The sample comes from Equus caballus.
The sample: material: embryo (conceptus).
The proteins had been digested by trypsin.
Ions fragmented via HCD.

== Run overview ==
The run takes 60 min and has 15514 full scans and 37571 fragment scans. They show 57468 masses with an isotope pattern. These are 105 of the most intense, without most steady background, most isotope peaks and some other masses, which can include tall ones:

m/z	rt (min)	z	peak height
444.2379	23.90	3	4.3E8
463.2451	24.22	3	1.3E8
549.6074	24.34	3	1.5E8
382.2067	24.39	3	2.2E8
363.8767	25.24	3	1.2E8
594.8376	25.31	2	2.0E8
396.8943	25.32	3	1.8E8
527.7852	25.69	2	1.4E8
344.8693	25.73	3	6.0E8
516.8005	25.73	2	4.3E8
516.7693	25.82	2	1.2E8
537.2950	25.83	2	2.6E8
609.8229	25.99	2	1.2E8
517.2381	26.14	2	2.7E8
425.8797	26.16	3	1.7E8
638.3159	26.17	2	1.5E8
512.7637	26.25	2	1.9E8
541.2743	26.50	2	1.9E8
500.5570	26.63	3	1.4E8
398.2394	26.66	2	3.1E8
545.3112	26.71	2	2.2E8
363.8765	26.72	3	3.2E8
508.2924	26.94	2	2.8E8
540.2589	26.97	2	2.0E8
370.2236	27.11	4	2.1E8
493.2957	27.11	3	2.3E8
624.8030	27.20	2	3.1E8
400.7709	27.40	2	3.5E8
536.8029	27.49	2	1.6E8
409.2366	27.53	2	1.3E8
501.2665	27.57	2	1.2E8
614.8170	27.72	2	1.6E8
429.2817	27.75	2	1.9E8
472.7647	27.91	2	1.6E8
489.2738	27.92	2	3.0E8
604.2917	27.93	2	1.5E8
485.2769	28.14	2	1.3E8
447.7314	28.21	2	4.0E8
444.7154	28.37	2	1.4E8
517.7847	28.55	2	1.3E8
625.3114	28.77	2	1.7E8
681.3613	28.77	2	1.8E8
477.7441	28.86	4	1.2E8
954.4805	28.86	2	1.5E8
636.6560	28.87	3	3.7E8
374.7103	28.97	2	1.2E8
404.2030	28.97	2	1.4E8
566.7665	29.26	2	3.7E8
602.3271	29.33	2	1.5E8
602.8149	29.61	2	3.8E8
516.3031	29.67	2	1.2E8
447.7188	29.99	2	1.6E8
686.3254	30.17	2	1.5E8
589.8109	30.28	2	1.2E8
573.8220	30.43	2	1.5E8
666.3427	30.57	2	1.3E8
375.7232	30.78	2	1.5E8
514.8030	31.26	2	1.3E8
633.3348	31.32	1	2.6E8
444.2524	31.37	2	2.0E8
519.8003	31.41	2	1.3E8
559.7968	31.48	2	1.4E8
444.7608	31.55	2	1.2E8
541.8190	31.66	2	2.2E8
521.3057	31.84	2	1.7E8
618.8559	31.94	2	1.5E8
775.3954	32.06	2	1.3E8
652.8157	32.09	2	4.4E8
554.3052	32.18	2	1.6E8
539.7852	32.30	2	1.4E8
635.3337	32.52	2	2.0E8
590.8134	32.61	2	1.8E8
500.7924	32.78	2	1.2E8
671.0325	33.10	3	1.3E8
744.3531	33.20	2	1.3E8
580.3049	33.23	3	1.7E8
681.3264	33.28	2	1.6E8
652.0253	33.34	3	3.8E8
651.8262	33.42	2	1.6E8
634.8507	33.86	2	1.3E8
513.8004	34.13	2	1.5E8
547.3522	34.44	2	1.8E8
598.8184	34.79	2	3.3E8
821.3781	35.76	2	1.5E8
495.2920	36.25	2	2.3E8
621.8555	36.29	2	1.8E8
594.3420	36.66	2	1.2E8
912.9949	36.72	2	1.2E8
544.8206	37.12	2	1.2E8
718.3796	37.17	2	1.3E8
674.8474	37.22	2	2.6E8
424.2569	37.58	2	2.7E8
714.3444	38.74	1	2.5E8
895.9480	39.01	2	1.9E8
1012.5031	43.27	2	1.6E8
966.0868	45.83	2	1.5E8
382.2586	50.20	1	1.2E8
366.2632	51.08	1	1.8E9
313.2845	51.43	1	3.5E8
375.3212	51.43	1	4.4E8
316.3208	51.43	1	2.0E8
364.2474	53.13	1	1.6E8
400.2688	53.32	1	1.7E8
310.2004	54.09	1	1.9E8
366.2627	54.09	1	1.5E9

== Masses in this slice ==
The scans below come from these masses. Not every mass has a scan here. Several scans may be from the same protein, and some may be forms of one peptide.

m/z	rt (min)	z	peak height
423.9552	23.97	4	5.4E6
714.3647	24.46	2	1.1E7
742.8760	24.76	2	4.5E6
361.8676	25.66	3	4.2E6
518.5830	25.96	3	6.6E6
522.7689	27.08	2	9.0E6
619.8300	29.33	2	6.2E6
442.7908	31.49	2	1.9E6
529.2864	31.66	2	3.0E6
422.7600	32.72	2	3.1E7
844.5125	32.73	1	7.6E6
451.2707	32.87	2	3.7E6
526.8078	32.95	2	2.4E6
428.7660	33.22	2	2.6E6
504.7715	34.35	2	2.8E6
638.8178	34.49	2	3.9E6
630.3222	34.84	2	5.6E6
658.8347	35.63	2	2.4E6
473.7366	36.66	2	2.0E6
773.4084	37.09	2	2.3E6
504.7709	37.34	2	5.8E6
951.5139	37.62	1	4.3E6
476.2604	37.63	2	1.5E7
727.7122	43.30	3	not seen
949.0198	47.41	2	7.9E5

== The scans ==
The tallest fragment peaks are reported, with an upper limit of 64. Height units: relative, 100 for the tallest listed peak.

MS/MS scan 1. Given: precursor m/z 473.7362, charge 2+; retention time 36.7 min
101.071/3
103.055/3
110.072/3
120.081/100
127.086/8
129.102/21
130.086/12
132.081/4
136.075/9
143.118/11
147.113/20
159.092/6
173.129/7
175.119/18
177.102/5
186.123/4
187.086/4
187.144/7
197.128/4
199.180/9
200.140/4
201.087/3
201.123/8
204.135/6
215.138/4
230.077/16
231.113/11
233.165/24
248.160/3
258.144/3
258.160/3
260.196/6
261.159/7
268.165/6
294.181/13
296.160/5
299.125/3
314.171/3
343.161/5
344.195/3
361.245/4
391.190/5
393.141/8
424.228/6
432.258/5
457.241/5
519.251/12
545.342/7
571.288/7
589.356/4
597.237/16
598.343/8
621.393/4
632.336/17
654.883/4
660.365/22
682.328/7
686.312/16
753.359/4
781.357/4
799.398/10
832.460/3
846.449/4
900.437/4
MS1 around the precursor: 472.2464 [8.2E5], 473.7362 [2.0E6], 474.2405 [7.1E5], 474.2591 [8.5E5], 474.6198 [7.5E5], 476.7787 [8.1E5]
Rank 1: FLDNYFK - 99%
Annotated peaks: 120.08 is imm(F), 233.17 is a2, 129.10 is y1-H2O, 147.11 is y1, 686.31 is y5, 294.18 is y2, 130.09 is y1-NH3, 799.40 is y6, 136.08 is imm(Y), 393.14 is internal DNY, 261.16 is b2, 571.29 is y4, 457.24 is y3, 343.16 is internal LDN

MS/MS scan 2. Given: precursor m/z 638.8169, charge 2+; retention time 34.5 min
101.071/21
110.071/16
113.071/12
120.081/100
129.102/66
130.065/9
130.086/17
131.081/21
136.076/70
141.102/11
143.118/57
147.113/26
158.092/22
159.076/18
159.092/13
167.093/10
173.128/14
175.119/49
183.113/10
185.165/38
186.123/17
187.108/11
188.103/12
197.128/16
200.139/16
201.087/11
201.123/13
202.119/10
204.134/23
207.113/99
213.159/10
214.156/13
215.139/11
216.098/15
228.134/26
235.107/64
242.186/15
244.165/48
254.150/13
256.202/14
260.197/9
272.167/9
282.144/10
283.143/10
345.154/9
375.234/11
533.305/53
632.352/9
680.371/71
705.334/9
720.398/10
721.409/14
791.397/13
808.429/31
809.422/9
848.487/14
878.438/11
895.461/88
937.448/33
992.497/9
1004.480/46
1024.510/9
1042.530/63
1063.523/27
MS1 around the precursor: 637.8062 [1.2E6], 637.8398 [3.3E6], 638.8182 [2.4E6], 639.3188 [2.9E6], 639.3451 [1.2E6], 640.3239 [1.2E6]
Rank 1: AYFSQFGTVTR - 99%
Annotated peaks: 120.08 is imm(F), 207.11 is a2, 895.46 is y8, 680.37 is y6, 136.08 is imm(Y), 235.11 is b2, 1042.53 is y9, 533.31 is y5, 175.12 is y1, 808.43 is y7, 158.09 is y1-NH3, 131.08 is internal GT-CO, 101.07 is imm(Q), 159.08 is internal GT, 216.10 is internal SQ, 173.13 is internal TV-CO, 201.12 is internal TV, 791.40 is y7-NH3, 188.10 is internal SQ-CO, 878.44 is y8-NH3, 375.23 is y3, 183.11 is internal TV-H2O, 1024.51 is y9-H2O

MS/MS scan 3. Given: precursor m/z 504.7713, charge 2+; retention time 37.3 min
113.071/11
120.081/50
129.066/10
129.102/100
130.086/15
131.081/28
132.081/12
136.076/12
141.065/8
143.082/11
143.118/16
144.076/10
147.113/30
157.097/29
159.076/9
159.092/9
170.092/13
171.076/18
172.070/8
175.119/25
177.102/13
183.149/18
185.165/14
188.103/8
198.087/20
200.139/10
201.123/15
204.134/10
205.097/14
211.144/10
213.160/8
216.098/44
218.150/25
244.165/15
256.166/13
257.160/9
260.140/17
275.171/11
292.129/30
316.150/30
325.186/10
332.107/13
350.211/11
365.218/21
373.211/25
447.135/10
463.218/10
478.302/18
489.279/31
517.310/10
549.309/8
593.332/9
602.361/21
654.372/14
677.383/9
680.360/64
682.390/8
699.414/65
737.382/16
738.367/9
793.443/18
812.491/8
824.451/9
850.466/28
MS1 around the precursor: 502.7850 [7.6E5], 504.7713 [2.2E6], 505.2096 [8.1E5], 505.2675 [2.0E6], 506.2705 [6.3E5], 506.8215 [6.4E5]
Rank 1: [Carbamidomethyl]-TGISDLFAK - 85%
Annotated peaks: 129.10 is y1-H2O, 680.36 is y6, 120.08 is imm(F), 216.10 is b2, 147.11 is y1, 316.15 is internal ISD, 131.08 is a1, 850.47 is y8, 218.15 is y2, 365.22 is y3, 198.09 is b2-H2O, 478.30 is y4, 793.44 is y7, 130.09 is y1-NH3, 201.12 is y2-NH3, 200.14 is y2-H2O, 463.22 is internal SDLF, 159.08 is b1, 593.33 is y5, 188.10 is a2

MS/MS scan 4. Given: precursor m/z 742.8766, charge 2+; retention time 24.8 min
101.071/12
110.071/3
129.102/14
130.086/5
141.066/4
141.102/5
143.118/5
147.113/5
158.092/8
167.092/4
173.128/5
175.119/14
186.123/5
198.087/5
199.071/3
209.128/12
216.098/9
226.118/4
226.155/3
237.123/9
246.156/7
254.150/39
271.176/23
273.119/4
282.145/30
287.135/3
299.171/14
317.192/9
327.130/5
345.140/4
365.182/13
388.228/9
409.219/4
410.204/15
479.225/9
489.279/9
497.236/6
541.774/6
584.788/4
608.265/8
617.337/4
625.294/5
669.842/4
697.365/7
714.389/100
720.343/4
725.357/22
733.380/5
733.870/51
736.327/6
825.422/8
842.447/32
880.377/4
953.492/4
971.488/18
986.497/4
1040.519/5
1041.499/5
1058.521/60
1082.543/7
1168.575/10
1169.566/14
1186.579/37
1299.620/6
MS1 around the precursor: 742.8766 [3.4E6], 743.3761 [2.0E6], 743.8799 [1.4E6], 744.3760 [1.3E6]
Rank 1: [Carbamidomethyl]-QLQSEQPQTAAAR - 30%
Annotated peaks: 714.39 is y7, 1058.52 is y10, 733.87 is precursor-H2O++, 1186.58 is y11, 842.45 is y8, 282.15 is b2-NH3, 271.18 is a2, 971.49 is y9, 410.20 is b3-NH3, 175.12 is y1, 299.17 is b2, 101.07 is imm(Q), 489.28 is y5, 216.10 is internal QS, 317.19 is y3, 388.23 is y4, 158.09 is a1, 825.42 is y8-NH3, 246.16 is y2, 697.37 is y7-NH3, 497.24 is b4-NH3, 1040.52 is y10-H2O, 198.09 is internal QS-H2O, 327.13 is internal QSE-H2O, 625.29 is b5-H2O, 1041.50 is y10-NH3, 617.34 is y6, 345.14 is internal QSE, 409.22 is b3-H2O, 226.12 is internal QP, 584.79 is y11-H2O++

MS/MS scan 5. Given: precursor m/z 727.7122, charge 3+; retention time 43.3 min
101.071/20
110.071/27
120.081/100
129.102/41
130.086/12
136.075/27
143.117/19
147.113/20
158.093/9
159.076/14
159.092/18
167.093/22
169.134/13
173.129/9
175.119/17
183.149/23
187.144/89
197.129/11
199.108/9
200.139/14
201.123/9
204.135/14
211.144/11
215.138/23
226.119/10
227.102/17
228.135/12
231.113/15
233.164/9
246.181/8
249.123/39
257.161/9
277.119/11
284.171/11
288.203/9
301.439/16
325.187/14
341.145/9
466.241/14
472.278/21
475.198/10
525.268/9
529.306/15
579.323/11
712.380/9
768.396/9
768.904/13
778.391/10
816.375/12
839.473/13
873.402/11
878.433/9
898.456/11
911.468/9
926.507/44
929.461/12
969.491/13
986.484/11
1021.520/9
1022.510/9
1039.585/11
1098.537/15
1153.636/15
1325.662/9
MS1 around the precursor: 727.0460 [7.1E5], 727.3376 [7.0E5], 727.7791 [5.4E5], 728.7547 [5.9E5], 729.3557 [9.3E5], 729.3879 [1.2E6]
Rank 1: TLGSVGEPINLEAWEWLHK selected as M+2 - 98%
Annotated peaks: 187.14 is a2, 129.10 is y1-H2O, 110.07 is imm(H), 215.14 is b2, 147.11 is y1, 159.09 is imm(W), 1098.54 is y8, 325.19 is internal PIN, 969.49 is y7, 768.90 is y12++ isotope, 130.09 is y1-NH3, 284.17 is y2, 898.46 is y6, 197.13 is b2-H2O, 1325.66 is y10, 768.40 is y12++, 712.38 is y5

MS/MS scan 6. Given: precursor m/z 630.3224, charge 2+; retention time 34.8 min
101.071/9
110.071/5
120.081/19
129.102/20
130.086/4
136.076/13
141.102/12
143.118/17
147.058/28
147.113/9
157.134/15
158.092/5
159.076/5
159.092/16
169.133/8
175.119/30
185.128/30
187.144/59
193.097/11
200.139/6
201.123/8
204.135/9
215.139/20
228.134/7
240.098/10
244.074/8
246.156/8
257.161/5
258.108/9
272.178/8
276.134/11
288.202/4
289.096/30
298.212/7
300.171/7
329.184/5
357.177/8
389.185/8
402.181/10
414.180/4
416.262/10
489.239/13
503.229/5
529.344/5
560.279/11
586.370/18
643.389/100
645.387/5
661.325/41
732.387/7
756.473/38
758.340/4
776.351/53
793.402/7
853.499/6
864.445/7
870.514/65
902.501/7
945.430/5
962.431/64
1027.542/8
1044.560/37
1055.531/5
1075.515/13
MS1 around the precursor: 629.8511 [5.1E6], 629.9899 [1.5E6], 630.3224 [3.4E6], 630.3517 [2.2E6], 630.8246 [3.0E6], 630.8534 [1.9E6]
Rank 1: LAIWDTAGQER - 99%
Annotated peaks: 962.43 is y8, 776.35 is y7, 661.33 is y6, 175.12 is y1, 185.13 is b2, 159.09 is imm(W), 157.13 is a2, 489.24 is y4, 1075.52 is y9, 560.28 is y5, 101.07 is imm(Q), 298.21 is b3, 158.09 is y1-NH3, 758.34 is y7-H2O

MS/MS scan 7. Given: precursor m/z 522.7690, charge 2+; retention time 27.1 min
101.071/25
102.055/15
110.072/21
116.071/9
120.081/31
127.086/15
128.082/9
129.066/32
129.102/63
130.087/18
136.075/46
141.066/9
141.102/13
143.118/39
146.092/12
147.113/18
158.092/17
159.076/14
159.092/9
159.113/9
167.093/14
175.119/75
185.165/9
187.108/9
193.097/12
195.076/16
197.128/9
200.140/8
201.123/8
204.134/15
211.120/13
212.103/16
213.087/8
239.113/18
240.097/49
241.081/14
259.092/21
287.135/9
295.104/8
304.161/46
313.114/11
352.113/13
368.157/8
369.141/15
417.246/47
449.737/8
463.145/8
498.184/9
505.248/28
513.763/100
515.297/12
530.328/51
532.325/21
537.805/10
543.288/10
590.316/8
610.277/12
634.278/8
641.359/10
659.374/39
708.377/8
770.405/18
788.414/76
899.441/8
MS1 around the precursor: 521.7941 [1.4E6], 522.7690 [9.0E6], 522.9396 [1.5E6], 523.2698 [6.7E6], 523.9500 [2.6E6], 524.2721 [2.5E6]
Rank 1: QQEELIER - 95%; QQEELLER - 5%
These differ only by I and L, which have the same mass.
Annotated peaks for the leading candidate: 513.76 is precursor-H2O++, 788.41 is y6, 175.12 is y1, 530.33 is y4, 240.10 is b2-NH3, 417.25 is y3, 304.16 is y2, 659.37 is y5, 101.07 is a1, 259.09 is internal EE, 770.41 is y6-H2O, 239.11 is b2-H2O, 158.09 is y1-NH3, 102.06 is imm(E), 369.14 is b3-NH3, 241.08 is internal EE-H2O, 610.28 is b5-H2O, 641.36 is y5-H2O, 287.14 is y2-NH3, 498.18 is b4-NH3, 368.16 is b3-H2O, 449.74 is y7-H2O++, 899.44 is y7-NH3

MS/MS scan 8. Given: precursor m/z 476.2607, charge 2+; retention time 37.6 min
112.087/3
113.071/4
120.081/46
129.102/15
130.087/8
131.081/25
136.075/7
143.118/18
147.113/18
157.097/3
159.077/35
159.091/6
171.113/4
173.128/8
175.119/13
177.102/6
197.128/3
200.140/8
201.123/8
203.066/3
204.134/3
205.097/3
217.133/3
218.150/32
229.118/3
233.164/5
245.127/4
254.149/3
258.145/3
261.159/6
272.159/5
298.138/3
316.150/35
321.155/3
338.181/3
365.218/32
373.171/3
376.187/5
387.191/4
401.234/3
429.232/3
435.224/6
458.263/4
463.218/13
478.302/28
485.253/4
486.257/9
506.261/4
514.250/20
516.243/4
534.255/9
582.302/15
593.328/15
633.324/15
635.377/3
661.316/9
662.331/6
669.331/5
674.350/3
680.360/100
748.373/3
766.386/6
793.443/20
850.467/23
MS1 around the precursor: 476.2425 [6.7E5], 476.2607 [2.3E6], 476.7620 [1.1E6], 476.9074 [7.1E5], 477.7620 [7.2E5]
Against scan 3, the neutral mass is about 57.02 Da lighter. Shared peaks include that scan's y1, y2, y3, y4, y5, y6, y7 and y8. Moved by the same mass: that scan's b2 to 159.08.
Rank 1: TGISDLFAK - 99%
Annotated peaks: 680.36 is y6, 120.08 is imm(F), 159.08 is b2, 316.15 is internal ISD, 365.22 is y3, 218.15 is y2, 478.30 is y4, 131.08 is a2, 850.47 is y8, 793.44 is y7, 143.12 is internal GI-CO, 147.11 is y1, 593.33 is y5, 129.10 is y1-H2O, 463.22 is internal SDLF, 201.12 is y2-NH3, 200.14 is y2-H2O, 130.09 is y1-NH3, 261.16 is internal LF, 272.16 is b3, 233.16 is internal LF-CO, 376.19 is internal DLF, 171.11 is internal GI, 298.14 is internal ISD-H2O, 229.12 is internal DL, 203.07 is internal SD, 254.15 is b3-H2O, 258.15 is internal GIS, 429.23 is internal ISDL, 373.17 is internal GISD

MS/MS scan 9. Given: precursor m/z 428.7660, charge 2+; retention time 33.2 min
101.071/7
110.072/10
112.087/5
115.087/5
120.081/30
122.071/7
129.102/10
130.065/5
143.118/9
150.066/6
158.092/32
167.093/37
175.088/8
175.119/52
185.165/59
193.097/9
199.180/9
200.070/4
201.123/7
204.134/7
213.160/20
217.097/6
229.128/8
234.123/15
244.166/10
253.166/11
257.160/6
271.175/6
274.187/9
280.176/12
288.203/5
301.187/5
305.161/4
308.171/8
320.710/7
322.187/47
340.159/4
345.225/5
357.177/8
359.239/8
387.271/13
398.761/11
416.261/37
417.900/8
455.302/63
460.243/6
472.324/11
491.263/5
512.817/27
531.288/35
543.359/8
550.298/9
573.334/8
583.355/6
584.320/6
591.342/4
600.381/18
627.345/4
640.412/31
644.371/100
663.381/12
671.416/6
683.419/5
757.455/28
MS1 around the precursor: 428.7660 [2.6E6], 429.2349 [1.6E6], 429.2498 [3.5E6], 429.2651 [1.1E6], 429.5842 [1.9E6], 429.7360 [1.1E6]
Rank 1: VLLDQLR - 90%
Annotated peaks: 644.37 is y5, 185.17 is a2, 175.12 is y1, 416.26 is y3, 531.29 is y4, 158.09 is y1-NH3, 757.46 is y6, 213.16 is b2, 357.18 is internal LDQ, 101.07 is imm(Q), 271.18 is y2-NH3, 112.09 is imm(R-NH3), 288.20 is y2, 627.35 is y5-NH3

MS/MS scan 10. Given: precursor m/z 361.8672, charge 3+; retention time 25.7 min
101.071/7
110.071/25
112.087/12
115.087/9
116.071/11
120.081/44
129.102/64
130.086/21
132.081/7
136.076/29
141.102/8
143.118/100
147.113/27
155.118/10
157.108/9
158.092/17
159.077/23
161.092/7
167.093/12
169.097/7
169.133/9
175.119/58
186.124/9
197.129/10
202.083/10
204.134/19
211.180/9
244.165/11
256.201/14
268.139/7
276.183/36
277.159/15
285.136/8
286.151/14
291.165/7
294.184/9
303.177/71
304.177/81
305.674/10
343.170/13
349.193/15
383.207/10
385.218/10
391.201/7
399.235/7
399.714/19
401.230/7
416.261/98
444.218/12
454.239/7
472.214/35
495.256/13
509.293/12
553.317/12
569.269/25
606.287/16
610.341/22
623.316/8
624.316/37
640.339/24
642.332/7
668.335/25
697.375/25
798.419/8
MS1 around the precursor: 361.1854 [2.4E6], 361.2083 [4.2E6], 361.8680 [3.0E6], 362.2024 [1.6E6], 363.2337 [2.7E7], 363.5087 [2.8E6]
Rank 1: DAREPVIGAR - 99%
Annotated peaks: 416.26 is y4, 303.18 is y3, 175.12 is y1, 472.21 is b4, 569.27 is b5, 668.34 is b6, 640.34 is a6, 159.08 is a2, 158.09 is y1-NH3, 286.15 is y3-NH3, 343.17 is b3, 112.09 is imm(R-NH3), 444.22 is a4, 157.11 is y1-H2O, 285.14 is b5++, 454.24 is internal AREP, 399.24 is y4-NH3

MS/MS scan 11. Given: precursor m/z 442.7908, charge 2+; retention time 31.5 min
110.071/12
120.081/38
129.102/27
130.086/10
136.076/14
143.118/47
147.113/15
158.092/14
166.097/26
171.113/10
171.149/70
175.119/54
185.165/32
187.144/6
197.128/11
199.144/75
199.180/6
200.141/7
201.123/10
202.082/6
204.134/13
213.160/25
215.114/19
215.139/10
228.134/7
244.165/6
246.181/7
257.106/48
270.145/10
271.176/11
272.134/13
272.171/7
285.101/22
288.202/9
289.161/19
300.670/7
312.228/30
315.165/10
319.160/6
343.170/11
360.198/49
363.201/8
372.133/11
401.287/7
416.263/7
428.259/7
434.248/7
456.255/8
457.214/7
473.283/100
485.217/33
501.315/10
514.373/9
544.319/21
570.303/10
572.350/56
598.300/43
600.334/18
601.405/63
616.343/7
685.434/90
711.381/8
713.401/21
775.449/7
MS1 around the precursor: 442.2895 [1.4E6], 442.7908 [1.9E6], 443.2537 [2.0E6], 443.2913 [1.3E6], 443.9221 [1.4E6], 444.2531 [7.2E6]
Rank 1: VVIIVANR selected as M+1 - 90%; VVIVIANR selected as M+1 - 5%
The order of two neighbouring residues is in doubt.
Annotated peaks for the leading candidate: 685.43 is y6, 199.14 is b2, 171.15 is a2, 572.35 is y5, 175.12 is y1, 360.20 is y3, 312.23 is b3, 289.16 is y2, 158.09 is y1-NH3, 272.13 is y2-NH3, 343.17 is y3-NH3

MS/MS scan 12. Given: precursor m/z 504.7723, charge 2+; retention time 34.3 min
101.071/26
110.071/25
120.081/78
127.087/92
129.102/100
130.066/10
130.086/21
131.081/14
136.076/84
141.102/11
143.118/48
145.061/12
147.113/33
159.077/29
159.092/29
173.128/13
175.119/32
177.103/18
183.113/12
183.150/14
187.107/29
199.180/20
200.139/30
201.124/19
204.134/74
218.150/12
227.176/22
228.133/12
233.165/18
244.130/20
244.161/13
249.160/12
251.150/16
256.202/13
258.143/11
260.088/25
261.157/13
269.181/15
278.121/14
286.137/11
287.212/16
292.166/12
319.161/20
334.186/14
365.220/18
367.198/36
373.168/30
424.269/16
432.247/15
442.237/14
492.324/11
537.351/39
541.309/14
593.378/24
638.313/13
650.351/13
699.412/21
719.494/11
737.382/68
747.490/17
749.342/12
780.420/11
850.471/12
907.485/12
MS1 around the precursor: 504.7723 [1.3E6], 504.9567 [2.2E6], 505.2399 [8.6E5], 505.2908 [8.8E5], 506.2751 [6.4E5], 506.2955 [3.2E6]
Same precursor as scan 3, but 3 min earlier. A modification may sit on another residue here, which would move the fragments between the two sites. The peaks in common include that scan's y1, y2 and y3.
Rank 1: TGISD[Carbamidomethyl]LFAK - 75%
Annotated peaks: 129.10 is y1-H2O, 120.08 is imm(F), 737.38 is y6, 147.11 is y1, 200.14 is y2-H2O, 159.08 is b2, 130.09 is y1-NH3, 201.12 is y2-NH3, 365.22 is y3, 131.08 is a2, 650.35 is y5, 907.49 is y8, 218.15 is y2, 850.47 is y7, 258.14 is internal GIS

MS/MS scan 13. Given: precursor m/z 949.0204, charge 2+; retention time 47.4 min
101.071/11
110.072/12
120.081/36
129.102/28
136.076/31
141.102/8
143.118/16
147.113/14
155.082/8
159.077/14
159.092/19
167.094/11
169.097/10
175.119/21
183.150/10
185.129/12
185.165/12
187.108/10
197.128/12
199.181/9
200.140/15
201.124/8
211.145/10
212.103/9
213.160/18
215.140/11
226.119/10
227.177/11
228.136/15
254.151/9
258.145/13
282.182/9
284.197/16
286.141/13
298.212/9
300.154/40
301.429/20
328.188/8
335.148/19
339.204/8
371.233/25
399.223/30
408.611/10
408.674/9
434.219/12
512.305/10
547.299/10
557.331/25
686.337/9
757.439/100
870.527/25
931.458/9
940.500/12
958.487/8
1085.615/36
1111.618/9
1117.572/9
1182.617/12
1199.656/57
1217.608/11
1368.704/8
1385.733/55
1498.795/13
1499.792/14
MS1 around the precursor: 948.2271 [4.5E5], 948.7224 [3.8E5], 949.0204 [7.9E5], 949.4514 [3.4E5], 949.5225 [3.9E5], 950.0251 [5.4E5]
Rank 1: LADVLWNSQIPLLVC[Carbamidomethyl]R - 99%
Annotated peaks: 757.44 is y6, 1199.66 is y10, 1385.73 is y11, 300.15 is b3, 1085.62 is y9, 399.22 is b4, 870.53 is y7, 175.12 is y1, 335.15 is y2, 159.09 is imm(W), 213.16 is internal VL, 1499.79 is y12 isotope, 286.14 is internal ADV, 1498.80 is y12, 185.13 is b2, 1182.62 is y10-NH3, 940.50 is precursor-NH3++, 434.22 is y3, 185.17 is internal VL-CO, 101.07 is imm(Q), 227.18 is internal LL, 512.31 is b5, 183.15 is internal IP-CO, 211.15 is internal IP, 547.30 is y4, 199.18 is internal LL-CO, 1368.70 is y11-NH3, 328.19 is internal DVL, 339.20 is internal QIP

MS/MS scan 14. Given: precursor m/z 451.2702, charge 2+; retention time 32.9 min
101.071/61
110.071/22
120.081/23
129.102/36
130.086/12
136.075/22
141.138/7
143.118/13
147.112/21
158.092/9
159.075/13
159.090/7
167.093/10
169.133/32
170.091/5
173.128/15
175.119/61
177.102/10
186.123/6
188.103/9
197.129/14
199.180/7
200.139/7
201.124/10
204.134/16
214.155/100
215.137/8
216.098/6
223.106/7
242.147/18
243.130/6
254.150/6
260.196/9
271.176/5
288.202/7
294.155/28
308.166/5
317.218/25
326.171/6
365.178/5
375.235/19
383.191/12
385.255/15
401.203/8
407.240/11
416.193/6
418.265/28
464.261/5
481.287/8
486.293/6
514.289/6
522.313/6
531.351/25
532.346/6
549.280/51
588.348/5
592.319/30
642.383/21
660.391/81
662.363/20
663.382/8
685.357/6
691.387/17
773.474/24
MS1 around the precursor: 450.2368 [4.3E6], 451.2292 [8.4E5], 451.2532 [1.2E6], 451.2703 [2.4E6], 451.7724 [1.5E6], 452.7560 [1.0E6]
Rank 1: [Carbamidomethyl]-ALELTGLK - 85%
Annotated peaks: 214.16 is a2, 660.39 is y6, 101.07 is a1, 129.10 is y1-H2O, 418.27 is y4, 531.35 is y5, 317.22 is y3, 773.47 is y7, 147.11 is y1, 642.38 is y6-H2O, 242.15 is b2, 130.09 is y1-NH3, 201.12 is y4-NH3++, 260.20 is y2, 401.20 is internal ELTG

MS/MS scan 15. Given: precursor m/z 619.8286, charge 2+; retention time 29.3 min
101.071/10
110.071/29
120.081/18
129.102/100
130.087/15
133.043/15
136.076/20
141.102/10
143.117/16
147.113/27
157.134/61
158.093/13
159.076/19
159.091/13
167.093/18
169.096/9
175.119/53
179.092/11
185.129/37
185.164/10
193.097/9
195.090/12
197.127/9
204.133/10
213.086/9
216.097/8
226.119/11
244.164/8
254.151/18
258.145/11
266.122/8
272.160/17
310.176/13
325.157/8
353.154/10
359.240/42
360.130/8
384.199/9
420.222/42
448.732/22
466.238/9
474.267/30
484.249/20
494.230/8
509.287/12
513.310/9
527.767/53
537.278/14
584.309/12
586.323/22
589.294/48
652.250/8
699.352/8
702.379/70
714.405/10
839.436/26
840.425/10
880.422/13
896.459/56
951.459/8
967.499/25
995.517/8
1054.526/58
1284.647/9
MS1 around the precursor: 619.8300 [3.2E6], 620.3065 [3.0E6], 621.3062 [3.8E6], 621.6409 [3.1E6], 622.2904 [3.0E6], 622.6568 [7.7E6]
Rank 1: ALSAGHIDDALR - 99%
Annotated peaks: 702.38 is y6, 157.13 is a2, 1054.53 is y10, 896.46 is y8, 527.77 is y10++, 175.12 is y1, 589.29 is y5, 359.24 is y3, 420.22 is y7++, 185.13 is b2, 474.27 is y4, 110.07 is imm(H), 839.44 is y7, 967.50 is y9, 448.73 is y8++, 484.25 is y9++, 159.08 is internal SA, 254.15 is b3-H2O, 272.16 is b3, 537.28 is b6, 880.42 is b9, 158.09 is y1-NH3, 584.31 is y11++, 509.29 is a6, 353.15 is internal SAGH, 951.46 is b10, 244.16 is a3, 216.10 is internal SAG

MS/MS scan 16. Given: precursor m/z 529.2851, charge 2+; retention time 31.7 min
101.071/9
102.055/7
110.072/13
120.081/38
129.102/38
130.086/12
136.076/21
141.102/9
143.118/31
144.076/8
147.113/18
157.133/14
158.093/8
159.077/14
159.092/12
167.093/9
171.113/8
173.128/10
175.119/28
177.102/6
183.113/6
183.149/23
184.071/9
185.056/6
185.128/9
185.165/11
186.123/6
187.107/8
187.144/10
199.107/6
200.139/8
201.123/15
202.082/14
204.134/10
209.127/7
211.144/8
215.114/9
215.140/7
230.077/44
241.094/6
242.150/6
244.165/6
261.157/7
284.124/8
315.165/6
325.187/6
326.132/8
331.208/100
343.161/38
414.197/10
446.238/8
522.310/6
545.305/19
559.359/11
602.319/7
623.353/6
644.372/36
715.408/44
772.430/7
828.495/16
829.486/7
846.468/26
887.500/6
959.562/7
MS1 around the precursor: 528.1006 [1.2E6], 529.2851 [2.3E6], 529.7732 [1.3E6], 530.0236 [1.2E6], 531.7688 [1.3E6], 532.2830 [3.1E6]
Rank 1: unassigned

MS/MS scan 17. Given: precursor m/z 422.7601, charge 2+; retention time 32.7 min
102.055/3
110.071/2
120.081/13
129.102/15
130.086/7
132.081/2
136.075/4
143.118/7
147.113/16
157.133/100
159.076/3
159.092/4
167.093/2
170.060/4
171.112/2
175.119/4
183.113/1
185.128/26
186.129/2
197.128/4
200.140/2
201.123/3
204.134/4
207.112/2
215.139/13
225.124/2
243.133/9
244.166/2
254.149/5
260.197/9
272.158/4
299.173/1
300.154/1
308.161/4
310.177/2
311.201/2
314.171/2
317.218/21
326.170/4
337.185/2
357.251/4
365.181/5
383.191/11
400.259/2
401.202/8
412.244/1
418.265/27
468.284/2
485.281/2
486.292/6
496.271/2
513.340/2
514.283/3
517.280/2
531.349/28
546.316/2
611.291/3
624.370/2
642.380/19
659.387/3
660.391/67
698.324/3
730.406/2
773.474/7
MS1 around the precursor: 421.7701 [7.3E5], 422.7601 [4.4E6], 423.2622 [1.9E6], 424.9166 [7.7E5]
Relative to scan 14, this peptide measures about 57.02 Da lighter. Shared peaks include scan 14's y1, y2, y3, y4, y5, y6 and y7. Shifted by that mass: that scan's b2 to 185.13.
Rank 1: ALELTGLK - 99%
Annotated peaks: 157.13 is a2, 660.39 is y6, 531.35 is y5, 418.27 is y4, 185.13 is b2, 317.22 is y3, 642.38 is y6-H2O, 147.11 is y1, 129.10 is y1-H2O, 215.14 is internal LT, 243.13 is internal LE, 260.20 is y2, 401.20 is internal ELTG, 773.47 is y7, 130.09 is y1-NH3, 143.12 is internal GL-CO, 254.15 is internal LTG-H2O, 197.13 is internal LT-H2O, 272.16 is internal LTG, 102.06 is imm(E), 201.12 is y4-NH3++, 159.08 is internal TG, 513.34 is y5-H2O, 314.17 is b3, 400.26 is y4-H2O, 171.11 is internal GL, 225.12 is internal LE-H2O, 186.13 is b2 isotope

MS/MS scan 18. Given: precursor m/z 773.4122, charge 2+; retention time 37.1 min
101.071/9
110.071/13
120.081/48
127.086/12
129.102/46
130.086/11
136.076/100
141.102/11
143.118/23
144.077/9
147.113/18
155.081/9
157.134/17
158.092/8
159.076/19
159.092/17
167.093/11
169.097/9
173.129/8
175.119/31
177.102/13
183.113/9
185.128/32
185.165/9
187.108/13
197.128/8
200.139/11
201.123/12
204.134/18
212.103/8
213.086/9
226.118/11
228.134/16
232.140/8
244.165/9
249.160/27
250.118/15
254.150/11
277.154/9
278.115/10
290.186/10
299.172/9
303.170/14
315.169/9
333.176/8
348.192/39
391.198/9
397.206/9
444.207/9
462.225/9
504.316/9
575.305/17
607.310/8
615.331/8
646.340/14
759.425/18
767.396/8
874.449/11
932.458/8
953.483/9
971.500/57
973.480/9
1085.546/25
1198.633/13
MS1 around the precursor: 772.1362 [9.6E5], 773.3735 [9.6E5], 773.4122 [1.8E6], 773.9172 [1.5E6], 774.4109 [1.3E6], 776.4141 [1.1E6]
Rank 1: LAYINPDLALEE[Carbamidomethyl]K - 75%
Annotated peaks: 136.08 is imm(Y), 129.10 is y1-H2O, 348.19 is b3, 185.13 is b2, 249.16 is internal YI-CO, 1085.55 is y9, 147.11 is y1, 759.43 is y6, 157.13 is a2, 575.31 is y4, 228.13 is internal IN, 646.34 is y5, 1198.63 is y10, 200.14 is internal IN-CO, 130.09 is y1-NH3, 874.45 is y7, 277.15 is internal YI, 397.21 is internal PDLA, 391.20 is internal YIN, 315.17 is y2-H2O, 444.21 is y3-H2O, 213.09 is internal PD, 333.18 is y2, 212.10 is internal NP

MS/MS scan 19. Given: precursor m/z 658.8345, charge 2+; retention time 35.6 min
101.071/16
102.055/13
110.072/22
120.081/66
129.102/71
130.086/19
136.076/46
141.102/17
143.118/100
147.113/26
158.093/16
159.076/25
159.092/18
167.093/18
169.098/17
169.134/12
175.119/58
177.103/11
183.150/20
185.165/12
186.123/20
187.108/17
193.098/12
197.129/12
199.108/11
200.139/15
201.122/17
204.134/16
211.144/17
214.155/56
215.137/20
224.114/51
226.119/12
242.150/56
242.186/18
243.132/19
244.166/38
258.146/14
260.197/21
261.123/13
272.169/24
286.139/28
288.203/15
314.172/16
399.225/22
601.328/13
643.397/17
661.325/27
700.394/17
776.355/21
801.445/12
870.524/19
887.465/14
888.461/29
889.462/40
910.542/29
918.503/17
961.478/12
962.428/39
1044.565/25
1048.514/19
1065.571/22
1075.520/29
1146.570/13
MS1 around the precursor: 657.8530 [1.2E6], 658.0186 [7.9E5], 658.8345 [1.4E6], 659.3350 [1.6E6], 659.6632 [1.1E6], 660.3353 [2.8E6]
Rank 1: LQIWDTAGQER - 80%
Annotated peaks: 175.12 is y1, 214.16 is a2, 242.15 is b2, 962.43 is y8, 1075.52 is y9, 661.33 is y6, 776.36 is y7, 159.09 is imm(W), 101.07 is imm(Q), 158.09 is y1-NH3, 102.06 is imm(E)

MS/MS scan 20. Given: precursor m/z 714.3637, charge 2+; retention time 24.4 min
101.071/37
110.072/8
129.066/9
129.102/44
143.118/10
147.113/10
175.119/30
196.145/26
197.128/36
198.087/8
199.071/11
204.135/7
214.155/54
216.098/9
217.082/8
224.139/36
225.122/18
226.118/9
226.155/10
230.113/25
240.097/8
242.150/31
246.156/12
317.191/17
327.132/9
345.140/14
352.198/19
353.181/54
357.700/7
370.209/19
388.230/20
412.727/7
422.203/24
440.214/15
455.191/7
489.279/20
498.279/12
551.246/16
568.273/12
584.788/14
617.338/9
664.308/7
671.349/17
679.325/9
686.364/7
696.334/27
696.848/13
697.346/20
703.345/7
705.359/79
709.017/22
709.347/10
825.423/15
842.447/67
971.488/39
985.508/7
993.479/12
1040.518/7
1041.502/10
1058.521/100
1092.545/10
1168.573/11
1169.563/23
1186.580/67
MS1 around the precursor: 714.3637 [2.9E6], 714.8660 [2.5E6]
Rank 1: QLQSEQPQTAAAR - 99%
Annotated peaks: 1058.52 is y10, 705.36 is precursor-H2O++, 1186.58 is y11, 842.45 is y8, 353.18 is b3-NH3, 214.16 is a2, 971.49 is y9, 101.07 is a1, 224.14 is b2-H2O, 242.15 is b2, 175.12 is y1, 696.33 is b6-H2O, 230.11 is internal QT, 1169.56 is y11-NH3, 489.28 is y5, 388.23 is y4, 370.21 is b3, 352.20 is b3-H2O, 225.12 is b2-NH3, 317.19 is y3, 825.42 is y8-NH3, 440.21 is b4-NH3, 345.14 is internal QSE, 584.79 is y11-H2O++, 568.27 is b5-H2O, 246.16 is y2, 1168.57 is y11-H2O, 199.07 is internal SE-H2O, 1041.50 is y10-NH3, 216.10 is internal QS, 617.34 is y6, 327.13 is internal QSE-H2O, 226.12 is internal QP, 217.08 is internal SE, 198.09 is internal QS-H2O, 357.70 is y7++, 412.73 is y8-H2O++

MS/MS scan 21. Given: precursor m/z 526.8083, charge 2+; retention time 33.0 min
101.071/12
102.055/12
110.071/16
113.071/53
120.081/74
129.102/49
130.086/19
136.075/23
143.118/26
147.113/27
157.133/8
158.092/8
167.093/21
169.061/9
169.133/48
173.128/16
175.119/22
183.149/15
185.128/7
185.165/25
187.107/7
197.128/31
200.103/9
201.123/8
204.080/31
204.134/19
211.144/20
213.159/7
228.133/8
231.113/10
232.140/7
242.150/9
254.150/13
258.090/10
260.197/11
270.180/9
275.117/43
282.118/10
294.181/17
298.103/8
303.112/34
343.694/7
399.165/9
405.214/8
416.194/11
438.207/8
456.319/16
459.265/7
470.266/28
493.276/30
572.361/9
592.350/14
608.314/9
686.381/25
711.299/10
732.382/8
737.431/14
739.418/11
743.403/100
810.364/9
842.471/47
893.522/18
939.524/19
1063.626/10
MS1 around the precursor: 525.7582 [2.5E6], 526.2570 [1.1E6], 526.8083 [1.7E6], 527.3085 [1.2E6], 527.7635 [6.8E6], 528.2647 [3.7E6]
Rank 1: unknown

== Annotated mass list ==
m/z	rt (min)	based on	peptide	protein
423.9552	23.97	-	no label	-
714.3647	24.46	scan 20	QLQSEQPQTAAAR	ATP6V1H
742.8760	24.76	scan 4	[Carbamidomethyl]-QLQSEQPQTAAAR (only a guess)	ATP6V1H, if the peptide is right
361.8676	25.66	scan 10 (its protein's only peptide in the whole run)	DAREPVIGAR	CHID1 (rests on one peptide)
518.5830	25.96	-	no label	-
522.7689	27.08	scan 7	QQEELIER	GALNT4
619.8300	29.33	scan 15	ALSAGHIDDALR	STIP1
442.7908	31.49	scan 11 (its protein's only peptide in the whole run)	VVIIVANR selected as M+1	SMARCAL1 (rests on one peptide)
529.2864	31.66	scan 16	no label	-
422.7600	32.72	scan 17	ALELTGLK	NCL
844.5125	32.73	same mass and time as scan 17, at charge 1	ALELTGLK	NCL
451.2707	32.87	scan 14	[Carbamidomethyl]-ALELTGLK	NCL
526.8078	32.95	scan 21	no label	-
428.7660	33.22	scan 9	VLLDQLR	-
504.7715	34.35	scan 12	TGISD[Carbamidomethyl]LFAK (uncertain)	NCL, if the peptide is right
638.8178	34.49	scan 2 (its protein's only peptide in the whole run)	AYFSQFGTVTR	NIFK (rests on one peptide)
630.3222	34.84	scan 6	LAIWDTAGQER	RAB18
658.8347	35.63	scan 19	LQIWDTAGQER (uncertain)	RAB1B, if the peptide is right
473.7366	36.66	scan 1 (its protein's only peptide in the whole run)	FLDNYFK	ACSS1 (rests on one peptide)
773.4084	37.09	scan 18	LAYINPDLALEE[Carbamidomethyl]K (uncertain)	STIP1, if the peptide is right
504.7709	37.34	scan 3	[Carbamidomethyl]-TGISDLFAK	NCL
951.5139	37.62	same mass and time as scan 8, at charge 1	TGISDLFAK	NCL
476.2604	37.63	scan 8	TGISDLFAK	NCL
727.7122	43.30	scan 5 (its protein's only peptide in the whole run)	TLGSVGEPINLEAWEWLHK selected as M+2	ACSS1 (rests on one peptide)
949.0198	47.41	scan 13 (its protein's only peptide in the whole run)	LADVLWNSQIPLLVC[Carbamidomethyl]R	NAE1 (rests on one peptide)

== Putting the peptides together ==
- Scans 1 and 5: 2 peptides of Acetyl-coenzyme A synthetase (ACSS1, A0A3Q2GZH4). These scans cover residues 410-428 and 515-521 of its 687 residues.
- Scans 3, 8, 14 and 17: 2 peptides of Nucleolin (NCL, F6X3K0). These scans cover residues 347-355 and 385-392 of its 732 residues. Scan 12 may belong here too.